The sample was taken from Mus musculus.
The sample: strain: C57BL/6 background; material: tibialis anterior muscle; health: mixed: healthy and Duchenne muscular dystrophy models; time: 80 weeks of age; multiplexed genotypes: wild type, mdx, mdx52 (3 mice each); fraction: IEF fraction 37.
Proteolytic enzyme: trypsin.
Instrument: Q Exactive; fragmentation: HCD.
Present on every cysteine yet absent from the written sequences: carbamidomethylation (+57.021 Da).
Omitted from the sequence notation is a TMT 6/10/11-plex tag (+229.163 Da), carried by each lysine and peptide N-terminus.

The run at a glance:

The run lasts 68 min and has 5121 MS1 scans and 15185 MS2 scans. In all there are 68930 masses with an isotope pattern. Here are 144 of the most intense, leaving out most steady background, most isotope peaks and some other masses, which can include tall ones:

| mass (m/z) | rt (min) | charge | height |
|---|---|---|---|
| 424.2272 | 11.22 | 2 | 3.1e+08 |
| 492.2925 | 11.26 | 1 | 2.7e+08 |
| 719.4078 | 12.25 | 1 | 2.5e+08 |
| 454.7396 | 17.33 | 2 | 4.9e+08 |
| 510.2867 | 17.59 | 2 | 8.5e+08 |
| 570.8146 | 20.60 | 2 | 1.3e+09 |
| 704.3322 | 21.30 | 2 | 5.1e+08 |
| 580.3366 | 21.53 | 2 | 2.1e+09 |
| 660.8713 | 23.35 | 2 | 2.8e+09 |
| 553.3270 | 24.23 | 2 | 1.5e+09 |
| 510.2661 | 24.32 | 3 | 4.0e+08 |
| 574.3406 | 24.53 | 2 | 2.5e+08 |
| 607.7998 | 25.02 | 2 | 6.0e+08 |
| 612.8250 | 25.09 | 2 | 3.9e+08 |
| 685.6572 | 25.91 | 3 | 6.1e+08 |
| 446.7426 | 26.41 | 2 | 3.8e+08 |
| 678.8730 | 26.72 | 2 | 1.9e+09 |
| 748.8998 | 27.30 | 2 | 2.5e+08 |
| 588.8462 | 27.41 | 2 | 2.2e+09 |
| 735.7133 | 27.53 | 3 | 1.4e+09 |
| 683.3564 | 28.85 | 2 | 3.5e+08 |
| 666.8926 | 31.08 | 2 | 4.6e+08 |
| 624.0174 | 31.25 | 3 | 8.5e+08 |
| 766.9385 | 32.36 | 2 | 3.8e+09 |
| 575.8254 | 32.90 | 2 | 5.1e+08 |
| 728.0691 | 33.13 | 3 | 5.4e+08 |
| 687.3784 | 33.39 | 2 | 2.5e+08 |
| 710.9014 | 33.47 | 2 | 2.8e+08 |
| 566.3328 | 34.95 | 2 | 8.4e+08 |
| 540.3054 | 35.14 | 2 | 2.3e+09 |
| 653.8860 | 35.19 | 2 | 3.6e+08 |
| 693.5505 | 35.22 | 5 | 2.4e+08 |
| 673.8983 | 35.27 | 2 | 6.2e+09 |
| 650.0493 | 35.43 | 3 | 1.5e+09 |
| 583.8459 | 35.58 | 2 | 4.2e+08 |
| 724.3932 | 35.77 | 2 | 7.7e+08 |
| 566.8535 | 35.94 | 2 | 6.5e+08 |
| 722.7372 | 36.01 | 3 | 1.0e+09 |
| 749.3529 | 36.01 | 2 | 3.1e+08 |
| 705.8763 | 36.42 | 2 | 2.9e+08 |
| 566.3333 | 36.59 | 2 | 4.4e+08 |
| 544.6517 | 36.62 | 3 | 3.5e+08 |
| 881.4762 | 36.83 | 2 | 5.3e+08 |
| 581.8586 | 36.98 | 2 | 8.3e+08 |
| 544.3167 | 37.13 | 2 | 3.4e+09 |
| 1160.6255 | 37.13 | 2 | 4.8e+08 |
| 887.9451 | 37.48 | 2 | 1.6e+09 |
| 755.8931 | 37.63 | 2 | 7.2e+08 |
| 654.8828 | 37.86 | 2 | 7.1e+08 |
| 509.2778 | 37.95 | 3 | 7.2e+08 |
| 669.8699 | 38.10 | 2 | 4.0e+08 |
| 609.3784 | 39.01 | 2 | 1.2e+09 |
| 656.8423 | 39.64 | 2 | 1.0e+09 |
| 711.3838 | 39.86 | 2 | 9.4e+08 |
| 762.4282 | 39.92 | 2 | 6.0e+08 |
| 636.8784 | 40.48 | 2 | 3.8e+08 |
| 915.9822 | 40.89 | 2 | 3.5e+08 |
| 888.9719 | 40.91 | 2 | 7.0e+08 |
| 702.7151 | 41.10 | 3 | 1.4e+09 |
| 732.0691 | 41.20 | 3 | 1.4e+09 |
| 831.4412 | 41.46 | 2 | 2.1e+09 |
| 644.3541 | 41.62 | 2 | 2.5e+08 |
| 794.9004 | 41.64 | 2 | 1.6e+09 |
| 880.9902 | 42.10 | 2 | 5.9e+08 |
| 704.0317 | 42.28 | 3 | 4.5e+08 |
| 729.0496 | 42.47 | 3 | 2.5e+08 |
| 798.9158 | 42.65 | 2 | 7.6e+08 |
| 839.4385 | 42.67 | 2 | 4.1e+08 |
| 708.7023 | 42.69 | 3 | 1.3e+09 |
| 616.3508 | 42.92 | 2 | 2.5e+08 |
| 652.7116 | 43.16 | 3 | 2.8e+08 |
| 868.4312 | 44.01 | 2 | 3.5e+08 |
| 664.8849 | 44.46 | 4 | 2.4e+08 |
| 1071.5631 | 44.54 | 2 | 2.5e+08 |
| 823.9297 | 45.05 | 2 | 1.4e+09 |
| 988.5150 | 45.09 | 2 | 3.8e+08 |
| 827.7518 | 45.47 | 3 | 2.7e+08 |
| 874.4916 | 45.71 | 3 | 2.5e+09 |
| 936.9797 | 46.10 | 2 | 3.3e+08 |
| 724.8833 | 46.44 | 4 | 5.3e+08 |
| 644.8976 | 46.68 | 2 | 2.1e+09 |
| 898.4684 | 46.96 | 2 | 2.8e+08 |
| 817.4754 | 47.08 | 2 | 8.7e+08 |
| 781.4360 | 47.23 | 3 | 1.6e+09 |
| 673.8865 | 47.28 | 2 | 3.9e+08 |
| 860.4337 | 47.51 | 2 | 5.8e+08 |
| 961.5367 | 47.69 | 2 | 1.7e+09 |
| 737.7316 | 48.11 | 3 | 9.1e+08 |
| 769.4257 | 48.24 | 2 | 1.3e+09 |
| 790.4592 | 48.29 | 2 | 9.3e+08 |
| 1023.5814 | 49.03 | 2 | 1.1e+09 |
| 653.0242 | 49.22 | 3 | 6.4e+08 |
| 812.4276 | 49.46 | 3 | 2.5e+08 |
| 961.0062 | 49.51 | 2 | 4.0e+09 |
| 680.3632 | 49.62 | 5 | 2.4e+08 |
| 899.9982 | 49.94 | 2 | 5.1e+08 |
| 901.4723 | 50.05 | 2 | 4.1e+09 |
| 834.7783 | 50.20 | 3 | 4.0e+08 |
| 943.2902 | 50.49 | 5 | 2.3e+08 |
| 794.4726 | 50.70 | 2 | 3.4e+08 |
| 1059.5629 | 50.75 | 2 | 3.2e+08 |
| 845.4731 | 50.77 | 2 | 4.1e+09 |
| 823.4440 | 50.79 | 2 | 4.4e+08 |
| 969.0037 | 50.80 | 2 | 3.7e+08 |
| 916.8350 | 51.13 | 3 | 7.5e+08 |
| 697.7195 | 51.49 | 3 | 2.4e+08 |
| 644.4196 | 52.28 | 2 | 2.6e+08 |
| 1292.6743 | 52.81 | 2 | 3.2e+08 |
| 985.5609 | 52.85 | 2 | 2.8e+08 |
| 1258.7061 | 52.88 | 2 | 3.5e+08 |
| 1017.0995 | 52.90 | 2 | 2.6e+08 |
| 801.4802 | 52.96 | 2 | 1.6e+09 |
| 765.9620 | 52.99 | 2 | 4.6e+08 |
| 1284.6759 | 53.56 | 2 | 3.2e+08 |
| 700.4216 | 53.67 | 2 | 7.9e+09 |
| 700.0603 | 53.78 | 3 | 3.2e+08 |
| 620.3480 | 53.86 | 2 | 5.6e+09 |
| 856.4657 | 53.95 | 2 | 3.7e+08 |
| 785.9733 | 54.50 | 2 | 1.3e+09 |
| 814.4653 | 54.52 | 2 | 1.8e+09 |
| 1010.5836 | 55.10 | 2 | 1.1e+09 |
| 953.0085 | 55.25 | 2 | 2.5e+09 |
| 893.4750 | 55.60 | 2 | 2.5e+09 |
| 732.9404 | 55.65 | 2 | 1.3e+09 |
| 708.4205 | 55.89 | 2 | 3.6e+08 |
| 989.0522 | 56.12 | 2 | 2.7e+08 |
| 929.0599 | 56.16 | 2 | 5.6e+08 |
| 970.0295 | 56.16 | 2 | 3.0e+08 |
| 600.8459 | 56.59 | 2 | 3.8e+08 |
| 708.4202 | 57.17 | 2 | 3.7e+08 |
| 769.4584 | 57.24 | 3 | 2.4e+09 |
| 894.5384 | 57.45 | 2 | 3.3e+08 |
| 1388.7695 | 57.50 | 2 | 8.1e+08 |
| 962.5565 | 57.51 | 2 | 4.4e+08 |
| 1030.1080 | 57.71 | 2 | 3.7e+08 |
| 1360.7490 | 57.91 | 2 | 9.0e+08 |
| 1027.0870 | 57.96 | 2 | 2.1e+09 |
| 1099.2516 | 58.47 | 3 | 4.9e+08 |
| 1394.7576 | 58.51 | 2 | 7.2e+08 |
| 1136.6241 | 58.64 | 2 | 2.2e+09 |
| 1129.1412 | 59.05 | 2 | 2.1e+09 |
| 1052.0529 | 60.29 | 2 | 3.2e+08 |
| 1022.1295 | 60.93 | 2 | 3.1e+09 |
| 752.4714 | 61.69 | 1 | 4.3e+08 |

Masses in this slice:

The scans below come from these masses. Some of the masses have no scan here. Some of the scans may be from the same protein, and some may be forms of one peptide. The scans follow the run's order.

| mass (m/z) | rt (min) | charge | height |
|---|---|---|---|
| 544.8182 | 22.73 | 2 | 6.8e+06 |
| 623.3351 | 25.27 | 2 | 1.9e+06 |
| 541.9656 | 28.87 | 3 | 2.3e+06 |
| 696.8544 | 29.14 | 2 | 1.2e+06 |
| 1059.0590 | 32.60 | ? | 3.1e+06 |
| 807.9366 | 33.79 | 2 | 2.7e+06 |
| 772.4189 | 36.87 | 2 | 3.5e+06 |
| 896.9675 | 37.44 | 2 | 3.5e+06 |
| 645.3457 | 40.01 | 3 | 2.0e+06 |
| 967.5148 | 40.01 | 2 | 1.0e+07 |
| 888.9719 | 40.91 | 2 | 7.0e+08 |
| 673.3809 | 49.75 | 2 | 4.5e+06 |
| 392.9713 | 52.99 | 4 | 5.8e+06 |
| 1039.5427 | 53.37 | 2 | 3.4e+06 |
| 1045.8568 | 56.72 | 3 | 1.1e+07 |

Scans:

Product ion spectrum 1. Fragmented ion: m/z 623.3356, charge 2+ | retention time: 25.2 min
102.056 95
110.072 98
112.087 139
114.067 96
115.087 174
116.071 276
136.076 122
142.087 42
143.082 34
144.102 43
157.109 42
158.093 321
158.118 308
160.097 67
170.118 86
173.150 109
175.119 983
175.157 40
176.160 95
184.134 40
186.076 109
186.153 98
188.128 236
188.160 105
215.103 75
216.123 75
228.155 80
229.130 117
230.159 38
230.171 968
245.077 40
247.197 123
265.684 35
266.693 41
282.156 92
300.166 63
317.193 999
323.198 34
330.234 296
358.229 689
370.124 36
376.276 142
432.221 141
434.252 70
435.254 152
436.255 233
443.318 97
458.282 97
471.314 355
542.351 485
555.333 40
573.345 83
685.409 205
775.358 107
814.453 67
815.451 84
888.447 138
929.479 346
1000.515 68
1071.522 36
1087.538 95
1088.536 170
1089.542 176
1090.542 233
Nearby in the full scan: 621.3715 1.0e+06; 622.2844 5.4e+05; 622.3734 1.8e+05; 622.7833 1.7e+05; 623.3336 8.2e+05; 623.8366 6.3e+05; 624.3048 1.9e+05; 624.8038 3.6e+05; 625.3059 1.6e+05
Explained peaks: 317.193 [y3], 175.119 [y1], 230.171 [cleaved tag], 358.229 [b1], 542.351 [b3], 471.314 [b2], 929.479 [b6], 158.093 [y1-17], 330.234 [a1], 685.409 [b4], 115.087 [internal AA-28], 432.221 [y4], 112.087 [imm(R-17)], 888.447 [y8], 229.130 [y2-17], 775.358 [y7], 443.318 [a2], 102.056 [imm(E)], 215.103 [internal AE[Methyl]], 1000.515 [b7], 814.453 [b5], 300.166 [y3-17], 157.109 [y1-18], 245.077 [internal ED], 143.082 [internal AA]
Hits:
#1 QLAE[Methyl]EDAAR (confidence 85%)
Protein: Plectin (Plec, Q9QXS1)

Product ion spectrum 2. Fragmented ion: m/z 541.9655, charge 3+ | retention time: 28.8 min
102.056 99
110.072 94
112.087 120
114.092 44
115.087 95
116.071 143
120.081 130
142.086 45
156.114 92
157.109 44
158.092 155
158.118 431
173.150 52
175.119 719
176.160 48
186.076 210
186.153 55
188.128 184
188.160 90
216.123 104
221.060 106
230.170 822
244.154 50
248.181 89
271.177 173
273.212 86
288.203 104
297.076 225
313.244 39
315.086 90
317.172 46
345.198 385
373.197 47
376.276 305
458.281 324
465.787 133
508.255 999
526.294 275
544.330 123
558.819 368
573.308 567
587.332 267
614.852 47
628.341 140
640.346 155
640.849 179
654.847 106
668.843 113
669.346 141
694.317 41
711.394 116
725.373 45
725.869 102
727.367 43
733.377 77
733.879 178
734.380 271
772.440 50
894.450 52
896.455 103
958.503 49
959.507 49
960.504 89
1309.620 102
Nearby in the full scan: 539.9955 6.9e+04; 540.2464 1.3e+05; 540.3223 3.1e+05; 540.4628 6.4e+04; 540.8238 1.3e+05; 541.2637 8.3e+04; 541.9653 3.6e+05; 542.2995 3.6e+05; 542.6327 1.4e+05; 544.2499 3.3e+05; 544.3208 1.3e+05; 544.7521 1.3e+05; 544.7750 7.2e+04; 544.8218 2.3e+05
Explained peaks: 508.255 [y4], 230.170 [cleaved tag], 175.119 [y1], 573.308 [b3], 345.198 [b1], 558.819 [b6^2], 458.281 [b2], 526.294 [y7^2], 587.332 [b7^2], 640.849 [y9^2 M+1], 271.177 [y2-17], 640.346 [y9^2], 158.092 [y1-17], 669.346 [b8^2 M+1], 465.787 [b4^2], 544.330 [internal DKA], 112.087 [imm(R-17)], 668.843 [b8^2], 221.060 [internal GM[Dioxidation]], 288.203 [y2], 157.109 [y1-18], 694.317 [y6]
Hits:
#1 DLDKADGM[Dioxidation]IR (confidence 90%)
Protein: Plectin (Plec, Q9QXS1)

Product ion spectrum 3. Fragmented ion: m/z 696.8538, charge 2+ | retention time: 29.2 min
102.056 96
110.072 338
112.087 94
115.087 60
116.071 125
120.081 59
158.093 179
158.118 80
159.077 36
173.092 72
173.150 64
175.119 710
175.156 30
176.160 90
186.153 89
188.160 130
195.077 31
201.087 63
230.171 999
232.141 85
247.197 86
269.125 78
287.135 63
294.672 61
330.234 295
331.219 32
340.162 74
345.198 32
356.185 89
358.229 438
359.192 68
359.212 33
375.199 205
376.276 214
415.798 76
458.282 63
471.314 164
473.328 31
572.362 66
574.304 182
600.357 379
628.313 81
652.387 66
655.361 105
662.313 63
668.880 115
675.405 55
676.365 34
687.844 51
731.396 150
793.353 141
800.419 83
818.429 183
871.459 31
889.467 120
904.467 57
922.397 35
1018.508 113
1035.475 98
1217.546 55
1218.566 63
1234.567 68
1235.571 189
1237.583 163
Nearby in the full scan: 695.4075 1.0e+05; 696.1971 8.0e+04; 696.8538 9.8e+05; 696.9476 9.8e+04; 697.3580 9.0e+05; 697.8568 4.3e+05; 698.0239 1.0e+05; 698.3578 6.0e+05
Explained peaks: 230.171 [cleaved tag], 175.119 [y1], 358.229 [b1], 600.357 [b3], 330.234 [a1], 375.199 [y3], 818.429 [b5], 158.093 [y1-17], 471.314 [b2], 731.396 [b4], 793.353 [y7], 889.467 [b6], 1018.508 [b7], 1035.475 [y9], 102.056 [imm(E)], 112.087 [imm(R-17)], 800.419 [b5-18], 173.092 [internal AE-28], 572.362 [a3], 201.087 [internal AE], 287.135 [y2-17], 662.313 [y6], 687.844 [precursor-18^2], 159.077 [internal SA], 922.397 [y8], 871.459 [b6-18]
Hits:
#1 QLEMSAEAER (confidence 99%)
Protein: Plectin (Plec, Q9QXS1)

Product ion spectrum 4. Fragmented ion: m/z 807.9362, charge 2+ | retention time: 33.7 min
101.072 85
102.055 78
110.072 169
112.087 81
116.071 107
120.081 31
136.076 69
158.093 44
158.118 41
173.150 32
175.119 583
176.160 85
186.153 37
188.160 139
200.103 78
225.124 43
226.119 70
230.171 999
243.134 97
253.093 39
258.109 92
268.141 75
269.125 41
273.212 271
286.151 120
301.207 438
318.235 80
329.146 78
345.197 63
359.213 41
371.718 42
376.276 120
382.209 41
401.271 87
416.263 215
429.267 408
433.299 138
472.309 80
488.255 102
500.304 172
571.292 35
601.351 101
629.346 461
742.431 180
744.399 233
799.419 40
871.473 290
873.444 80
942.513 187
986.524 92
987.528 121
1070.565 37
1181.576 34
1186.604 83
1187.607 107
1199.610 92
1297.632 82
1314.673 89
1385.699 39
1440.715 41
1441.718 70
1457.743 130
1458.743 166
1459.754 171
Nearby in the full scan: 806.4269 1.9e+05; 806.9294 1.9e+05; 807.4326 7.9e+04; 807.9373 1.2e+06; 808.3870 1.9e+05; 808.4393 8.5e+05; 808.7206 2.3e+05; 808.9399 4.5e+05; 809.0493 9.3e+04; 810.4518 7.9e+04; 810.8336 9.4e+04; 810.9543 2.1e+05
Explained peaks: 230.171 [cleaved tag], 175.119 [y1], 629.346 [b4], 301.207 [b1], 429.267 [b2], 871.473 [b6], 273.212 [a1], 744.399 [y6], 416.263 [y3], 942.513 [b7], 742.431 [b5], 500.304 [b3], 286.151 [y2-17], 1187.607 [y10 M+1], 601.351 [a4], 243.134 [internal EL], 1199.610 [b9], 258.109 [internal QE], 986.524 [y8], 1314.673 [y11], 401.271 [a2], 101.072 [imm(Q)], 1186.604 [y10], 1297.632 [y11-17], 112.087 [imm(R-17)], 873.444 [y7], 472.309 [a3], 200.103 [internal QA], 102.055 [imm(E)], 329.146 [internal QAE], 158.093 [y1-17], 225.124 [internal EL-18], 799.419 [precursor-17^2], 1070.565 [b8]
Hits:
#1 AQAELEAQELQR (confidence 99%)
Protein: Plectin (Plec, Q9QXS1)

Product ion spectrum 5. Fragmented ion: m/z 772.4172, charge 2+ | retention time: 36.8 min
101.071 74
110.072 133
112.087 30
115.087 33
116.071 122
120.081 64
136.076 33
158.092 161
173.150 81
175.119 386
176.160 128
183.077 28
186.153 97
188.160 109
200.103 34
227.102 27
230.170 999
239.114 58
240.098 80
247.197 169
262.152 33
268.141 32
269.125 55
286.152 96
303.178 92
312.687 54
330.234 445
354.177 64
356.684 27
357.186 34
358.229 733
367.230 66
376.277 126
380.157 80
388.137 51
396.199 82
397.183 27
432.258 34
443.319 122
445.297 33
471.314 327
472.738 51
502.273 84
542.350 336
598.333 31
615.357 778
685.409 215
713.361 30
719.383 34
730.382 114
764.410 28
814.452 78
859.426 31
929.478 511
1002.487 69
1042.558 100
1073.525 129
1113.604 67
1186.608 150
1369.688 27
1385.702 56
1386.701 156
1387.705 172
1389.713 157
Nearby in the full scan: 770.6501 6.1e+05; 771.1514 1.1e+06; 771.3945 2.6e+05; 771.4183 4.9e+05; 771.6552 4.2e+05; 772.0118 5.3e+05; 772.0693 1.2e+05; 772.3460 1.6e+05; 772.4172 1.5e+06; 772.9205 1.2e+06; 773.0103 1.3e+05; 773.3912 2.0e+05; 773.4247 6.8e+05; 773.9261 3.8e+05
Explained peaks: 230.170 [cleaved tag], 615.357 [y5], 358.229 [b1], 929.478 [b6], 330.234 [a1], 175.119 [y1], 542.350 [b3], 471.314 [b2], 685.409 [b4], 158.092 [y1-17], 1186.608 [y10], 1073.525 [y9], 443.319 [a2], 730.382 [y6], 1042.558 [b7], 286.152 [y2-17], 303.178 [y2], 502.273 [y4], 814.452 [b5], 101.071 [imm(Q)], 1002.487 [y8], 1113.604 [b8], 388.137 [internal E[Methyl]ED], 357.186 [y6-17^2], 200.103 [internal AQ], 598.333 [y5-17], 859.426 [y7], 112.087 [imm(R-17)], 713.361 [y6-17]
Hits:
#1 QLAE[Methyl]EDLAQQR (confidence 90%)
Protein: Plectin (Plec, Q9QXS1)

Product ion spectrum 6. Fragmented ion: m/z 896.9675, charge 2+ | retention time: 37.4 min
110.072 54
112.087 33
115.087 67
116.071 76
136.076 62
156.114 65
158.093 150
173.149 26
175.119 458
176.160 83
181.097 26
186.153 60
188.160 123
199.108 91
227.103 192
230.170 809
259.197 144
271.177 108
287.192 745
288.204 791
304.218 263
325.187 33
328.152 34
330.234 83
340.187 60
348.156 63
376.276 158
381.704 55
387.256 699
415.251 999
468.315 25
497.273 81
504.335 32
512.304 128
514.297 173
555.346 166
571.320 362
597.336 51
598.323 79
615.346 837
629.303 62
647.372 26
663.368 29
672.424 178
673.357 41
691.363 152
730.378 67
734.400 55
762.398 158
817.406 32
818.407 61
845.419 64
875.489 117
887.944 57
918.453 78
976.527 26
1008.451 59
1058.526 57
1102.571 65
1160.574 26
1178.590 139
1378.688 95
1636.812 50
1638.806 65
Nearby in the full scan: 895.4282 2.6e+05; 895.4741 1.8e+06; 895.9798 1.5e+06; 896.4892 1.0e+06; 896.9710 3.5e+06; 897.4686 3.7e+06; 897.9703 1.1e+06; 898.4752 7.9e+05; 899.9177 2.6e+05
Explained peaks: 415.251 [b2], 615.346 [y5], 230.170 [cleaved tag], 288.204 [y2], 287.192 [b1], 387.256 [a2], 175.119 [y1], 227.103 [internal PE], 514.297 [y4], 762.398 [b5], 691.363 [b4], 158.093 [y1-17], 259.197 [a1], 1178.590 [b9], 875.489 [b6], 271.177 [y2-17], 1378.688 [y12], 199.108 [internal TP], 497.273 [y4-17], 598.323 [y5-17], 918.453 [y8], 730.378 [y6], 1102.571 [y10], 348.156 [internal P[Oxidation]YA], 136.076 [imm(Y)], 340.187 [internal PEL], 734.400 [a5], 597.336 [y5-18], 673.357 [b4-18], 328.152 [internal TPE], 112.087 [imm(R-17)], 817.406 [y7], 663.368 [a4], 181.097 [internal TP-18], 976.527 [b7], 1160.574 [b9-18]
Hits:
#1 GQP[Oxidation]YAITSDTPELR (confidence 40%)
Protein: Nebulin (Neb, A0A571BF58), if the peptide is right

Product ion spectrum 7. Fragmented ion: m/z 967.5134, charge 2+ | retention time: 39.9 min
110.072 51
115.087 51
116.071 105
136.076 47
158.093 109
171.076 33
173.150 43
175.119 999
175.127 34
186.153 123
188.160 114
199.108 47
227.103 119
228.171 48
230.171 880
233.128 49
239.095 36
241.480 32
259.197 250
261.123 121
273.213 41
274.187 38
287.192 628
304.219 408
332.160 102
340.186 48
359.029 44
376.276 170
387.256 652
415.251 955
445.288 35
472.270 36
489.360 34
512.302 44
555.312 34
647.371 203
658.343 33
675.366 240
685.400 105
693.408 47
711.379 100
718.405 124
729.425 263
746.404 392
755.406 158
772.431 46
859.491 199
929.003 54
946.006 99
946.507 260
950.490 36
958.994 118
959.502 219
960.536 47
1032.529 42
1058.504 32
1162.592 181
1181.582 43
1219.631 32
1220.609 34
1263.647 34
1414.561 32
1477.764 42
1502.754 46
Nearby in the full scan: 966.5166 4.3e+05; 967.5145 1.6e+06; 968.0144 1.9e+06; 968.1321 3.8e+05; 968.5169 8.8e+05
Explained peaks: 175.119 [y1], 415.251 [b2], 230.171 [cleaved tag], 387.256 [a2], 287.192 [b1], 746.404 [b5], 259.197 [a1], 675.366 [b4], 647.371 [a4], 859.491 [b6], 1162.592 [b9], 718.405 [a5], 261.123 [internal PY], 227.103 [internal PE], 158.093 [y1-17], 332.160 [internal PYA], 711.379 [y12^2], 233.128 [internal PY-28], 340.186 [internal PEL], 199.108 [internal TP], 136.076 [imm(Y)], 960.536 [b7], 512.302 [b3], 1263.647 [b10], 658.343 [b4-17]
Hits:
#1 GQPYAITSDTPELRR with an M+1 precursor (confidence 90%)
Protein: Nebulin (Neb, A0A571BF58)

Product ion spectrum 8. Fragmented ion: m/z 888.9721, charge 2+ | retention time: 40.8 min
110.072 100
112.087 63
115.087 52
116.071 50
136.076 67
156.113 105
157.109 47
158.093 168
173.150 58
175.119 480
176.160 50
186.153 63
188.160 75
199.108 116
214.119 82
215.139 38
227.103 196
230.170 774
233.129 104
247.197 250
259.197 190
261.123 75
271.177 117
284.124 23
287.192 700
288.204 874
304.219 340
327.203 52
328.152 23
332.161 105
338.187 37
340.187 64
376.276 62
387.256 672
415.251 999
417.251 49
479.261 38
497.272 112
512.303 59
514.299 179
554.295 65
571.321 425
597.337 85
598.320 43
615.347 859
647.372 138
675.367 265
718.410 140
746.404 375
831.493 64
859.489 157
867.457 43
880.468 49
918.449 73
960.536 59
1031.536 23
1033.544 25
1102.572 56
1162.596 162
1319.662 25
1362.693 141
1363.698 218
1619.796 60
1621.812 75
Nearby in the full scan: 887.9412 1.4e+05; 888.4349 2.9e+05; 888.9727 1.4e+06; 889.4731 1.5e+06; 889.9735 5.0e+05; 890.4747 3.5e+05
Explained peaks: 415.251 [b2], 288.204 [y2], 615.347 [y5], 230.170 [cleaved tag], 287.192 [b1], 387.256 [a2], 175.119 [y1], 746.404 [b5], 675.367 [b4], 1363.698 [y12 M+1], 227.103 [internal PE], 259.197 [a1], 514.299 [y4], 158.093 [y1-17], 1162.596 [b9], 859.489 [b6], 1362.693 [y12], 718.410 [a5], 647.372 [a4], 271.177 [y2-17], 199.108 [internal TP], 497.272 [y4-17], 332.161 [internal PYA], 233.129 [internal PY-28], 597.337 [y5-18], 261.123 [internal PY], 918.449 [y8], 136.076 [imm(Y)], 831.493 [a6], 340.187 [internal PEL], 112.087 [imm(R-17)], 960.536 [b7], 512.303 [b3], 1102.572 [y10], 157.109 [y1-18], 598.320 [y5-17], 215.139 [internal IT], 1031.536 [y9], 328.152 [internal TPE]
Hits:
#1 GQPYAITSDTPELR (confidence 99%)
Protein: Nebulin (Neb, A0A571BF58)

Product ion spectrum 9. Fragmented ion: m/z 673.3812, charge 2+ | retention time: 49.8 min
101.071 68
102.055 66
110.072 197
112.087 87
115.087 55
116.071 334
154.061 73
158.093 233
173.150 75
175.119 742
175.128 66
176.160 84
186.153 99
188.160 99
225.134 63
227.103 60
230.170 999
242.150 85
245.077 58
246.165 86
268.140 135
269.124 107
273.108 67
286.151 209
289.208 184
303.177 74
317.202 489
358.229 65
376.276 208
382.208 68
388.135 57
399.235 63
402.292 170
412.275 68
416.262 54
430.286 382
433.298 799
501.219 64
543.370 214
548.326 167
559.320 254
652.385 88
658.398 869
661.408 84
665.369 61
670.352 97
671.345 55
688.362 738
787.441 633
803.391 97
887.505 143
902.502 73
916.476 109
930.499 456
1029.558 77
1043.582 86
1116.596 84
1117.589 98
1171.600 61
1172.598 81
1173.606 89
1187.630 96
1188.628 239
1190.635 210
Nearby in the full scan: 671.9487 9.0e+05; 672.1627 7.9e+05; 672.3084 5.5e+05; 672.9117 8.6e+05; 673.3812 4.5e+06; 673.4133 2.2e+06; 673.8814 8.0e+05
Explained peaks: 230.170 [cleaved tag], 658.398 [b4], 175.119 [y1], 688.362 [y5], 787.441 [b5], 317.202 [b1], 930.499 [b6], 430.286 [b2], 559.320 [y4], 158.093 [y1-17], 543.370 [b3], 286.151 [y2-17], 289.208 [a1], 402.292 [a2], 916.476 [y7], 670.352 [y5-18], 803.391 [y6], 112.087 [imm(R-17)], 1043.582 [b7], 242.150 [internal LQ], 1029.558 [y8], 303.177 [y2], 902.502 [a6], 101.071 [imm(Q)], 412.275 [b2-18], 273.108 [internal EE[Methyl]], 102.055 [imm(E)], 501.219 [internal LDEE[Methyl]], 399.235 [y3-17], 245.077 [internal DE], 388.135 [internal DEE[Methyl]], 416.262 [y3]
Hits:
#1 SILDEE[Methyl]LQR (confidence 90%)
Protein: Plectin (Plec, Q9QXS1)

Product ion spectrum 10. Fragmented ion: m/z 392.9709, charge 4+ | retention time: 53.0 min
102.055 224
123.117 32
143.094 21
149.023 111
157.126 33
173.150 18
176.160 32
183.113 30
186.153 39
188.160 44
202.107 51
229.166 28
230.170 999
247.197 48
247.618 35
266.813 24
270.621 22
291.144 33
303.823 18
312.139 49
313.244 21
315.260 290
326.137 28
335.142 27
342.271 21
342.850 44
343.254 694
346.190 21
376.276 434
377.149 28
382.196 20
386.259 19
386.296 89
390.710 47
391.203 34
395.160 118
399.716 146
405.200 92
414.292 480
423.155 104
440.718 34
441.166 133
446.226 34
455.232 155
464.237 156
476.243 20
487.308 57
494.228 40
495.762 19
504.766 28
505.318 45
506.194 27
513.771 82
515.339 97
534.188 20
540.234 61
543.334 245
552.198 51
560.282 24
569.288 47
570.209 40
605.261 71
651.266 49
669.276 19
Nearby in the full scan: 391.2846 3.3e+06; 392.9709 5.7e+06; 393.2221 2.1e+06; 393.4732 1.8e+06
Explained peaks: 230.170 [cleaved tag], 343.254 [b1], 414.292 [b2], 376.276 [y1], 315.260 [a1], 543.334 [b3], 102.055 [imm(E)], 464.237 [y6^2], 455.232 [y6-18^2], 423.155 [internal E[Cation:Ca]AAL], 515.339 [a3], 386.296 [a2], 513.771 [y7^2], 487.308 [y2-18], 569.288 [y8-18^2], 505.318 [y2], 504.766 [y7-18^2]
Hits:
#1 LAEVEAALEK + a calcium ion in place of two protons (+37.947 Da) (site open) (confidence 90%)
Protein: Plectin (Plec, Q9QXS1)

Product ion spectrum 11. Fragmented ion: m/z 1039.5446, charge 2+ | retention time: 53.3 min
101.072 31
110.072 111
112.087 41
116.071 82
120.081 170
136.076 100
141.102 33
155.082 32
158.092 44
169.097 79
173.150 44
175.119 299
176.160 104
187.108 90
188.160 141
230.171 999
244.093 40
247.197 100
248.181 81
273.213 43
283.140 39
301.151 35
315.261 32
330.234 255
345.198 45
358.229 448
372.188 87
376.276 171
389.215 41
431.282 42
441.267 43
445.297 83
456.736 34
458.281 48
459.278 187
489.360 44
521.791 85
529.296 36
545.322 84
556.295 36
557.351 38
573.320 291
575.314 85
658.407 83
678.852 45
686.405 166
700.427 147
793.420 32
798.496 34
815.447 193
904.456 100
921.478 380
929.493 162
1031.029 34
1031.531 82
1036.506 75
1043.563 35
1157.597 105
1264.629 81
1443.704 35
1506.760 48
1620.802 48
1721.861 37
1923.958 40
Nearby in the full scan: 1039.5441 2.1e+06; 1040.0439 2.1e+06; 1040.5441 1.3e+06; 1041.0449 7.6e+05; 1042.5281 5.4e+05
Explained peaks: 230.171 [cleaved tag], 358.229 [b1], 921.478 [y8], 175.119 [y1], 573.320 [b3], 330.234 [a1], 815.447 [b5], 459.278 [b2], 120.081 [imm(F)], 686.405 [b4], 929.493 [b6], 1157.597 [b8], 904.456 [y8-17], 187.108 [internal SV], 372.188 [y3-17], 575.314 [y5], 545.322 [a3], 658.407 [a4], 1031.531 [precursor-17^2 M+1], 169.097 [internal SV-18], 1036.506 [y9], 158.092 [y1-17], 441.267 [b2-18], 431.282 [a2], 389.215 [y3], 112.087 [imm(R-17)], 244.093 [internal EN], 556.295 [b3-17], 301.151 [y2-17], 1031.029 [precursor-17^2], 793.420 [y7], 101.072 [imm(Q)]
Hits:
#1 QTNLENLDQAFSVAE[Methyl]R (confidence 90%)
Protein: Plectin (Plec, Q9QXS1)

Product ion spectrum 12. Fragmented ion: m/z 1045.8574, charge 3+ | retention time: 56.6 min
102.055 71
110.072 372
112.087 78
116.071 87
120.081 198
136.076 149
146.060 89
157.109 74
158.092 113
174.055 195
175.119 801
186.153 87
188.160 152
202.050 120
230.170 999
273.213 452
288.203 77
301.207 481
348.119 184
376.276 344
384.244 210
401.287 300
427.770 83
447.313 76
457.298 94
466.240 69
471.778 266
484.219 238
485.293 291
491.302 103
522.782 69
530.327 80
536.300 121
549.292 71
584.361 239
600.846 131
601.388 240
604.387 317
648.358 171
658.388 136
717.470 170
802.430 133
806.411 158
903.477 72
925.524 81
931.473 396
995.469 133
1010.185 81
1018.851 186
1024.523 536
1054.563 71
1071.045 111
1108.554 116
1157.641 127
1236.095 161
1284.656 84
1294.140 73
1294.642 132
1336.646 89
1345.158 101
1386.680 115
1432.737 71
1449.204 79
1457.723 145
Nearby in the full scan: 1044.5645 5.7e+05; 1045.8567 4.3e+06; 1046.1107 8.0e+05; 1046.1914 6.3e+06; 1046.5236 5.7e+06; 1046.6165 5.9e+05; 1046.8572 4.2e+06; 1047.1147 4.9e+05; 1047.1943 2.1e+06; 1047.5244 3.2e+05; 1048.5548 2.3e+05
Explained peaks: 230.170 [cleaved tag], 175.119 [y1], 1024.523 [precursor-64^3], 301.207 [b1], 273.213 [a1], 931.473 [b6-64], 401.287 [y3], 485.293 [b3-64], 471.778 [y7^2], 584.361 [b4-64], 384.244 [b2-64], 120.081 [imm(F)], 648.358 [b4], 1236.095 [y19-17^2], 806.411 [y12^2], 136.076 [imm(Y)], 658.388 [y5], 995.469 [b6], 802.430 [b5-64], 1294.642 [y20^2 M+1], 1157.641 [b8-64], 536.300 [y8^2], 1108.554 [b7], 158.092 [y1-17], 1071.045 [y17^2], 1284.656 [y10-17], 925.524 [y7-17], 530.327 [y4], 112.087 [imm(R-17)], 288.203 [y2], 157.109 [y1-18], 1294.140 [y20^2], 549.292 [b3], 102.055 [imm(E)], 1054.563 [y8-17]
Hits:
#1 AM[Oxidation]TVW[Dioxidation]ELISSEYFTEEQRQELLR (confidence 90%)
Protein: Plectin (Plec, Q9QXS1)

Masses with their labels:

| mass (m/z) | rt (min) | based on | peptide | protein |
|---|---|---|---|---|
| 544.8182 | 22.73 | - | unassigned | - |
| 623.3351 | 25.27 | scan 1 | QLAE[Methyl]EDAAR | Plec |
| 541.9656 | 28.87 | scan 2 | DLDKADGM[Dioxidation]IR | Plec |
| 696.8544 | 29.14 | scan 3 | QLEMSAEAER | Plec |
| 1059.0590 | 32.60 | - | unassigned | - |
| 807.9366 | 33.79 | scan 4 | AQAELEAQELQR | Plec |
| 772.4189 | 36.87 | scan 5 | QLAE[Methyl]EDLAQQR | Plec |
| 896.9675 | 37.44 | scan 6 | GQP[Oxidation]YAITSDTPELR (only a guess) | Neb, if the peptide is right |
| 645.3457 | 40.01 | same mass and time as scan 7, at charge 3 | GQPYAITSDTPELRR with an M+1 precursor | Neb |
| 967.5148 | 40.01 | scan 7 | GQPYAITSDTPELRR with an M+1 precursor | Neb |
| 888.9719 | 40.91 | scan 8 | GQPYAITSDTPELR | Neb |
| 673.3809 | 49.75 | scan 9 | SILDEE[Methyl]LQR | Plec |
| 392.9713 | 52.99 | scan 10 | LAEVEAALEK plus a calcium ion in place of two protons (+37.947 Da), site not determined | Plec |
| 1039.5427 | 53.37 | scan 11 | QTNLENLDQAFSVAE[Methyl]R | Plec |
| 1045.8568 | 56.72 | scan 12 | AM[Oxidation]TVW[Dioxidation]ELISSEYFTEEQRQELLR | Plec |

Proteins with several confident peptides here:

- Scans 1, 2, 3, 4, 5, 9, 10, 11 and 12: 9 peptides of Plectin (Plec, Q9QXS1). These scans cover residues 361-376, 589-598, 1507-1516, 1529-1540, 1963-1971, 2348-2356, 2440-2450, 2520-2529 and 3394-3416 of its 4691 residues.
- Scans 7 and 8: 2 peptides of Nebulin (Neb, A0A571BF58). These scans cover residues 105-119 of its 7523 residues. Scan 6 may belong here too.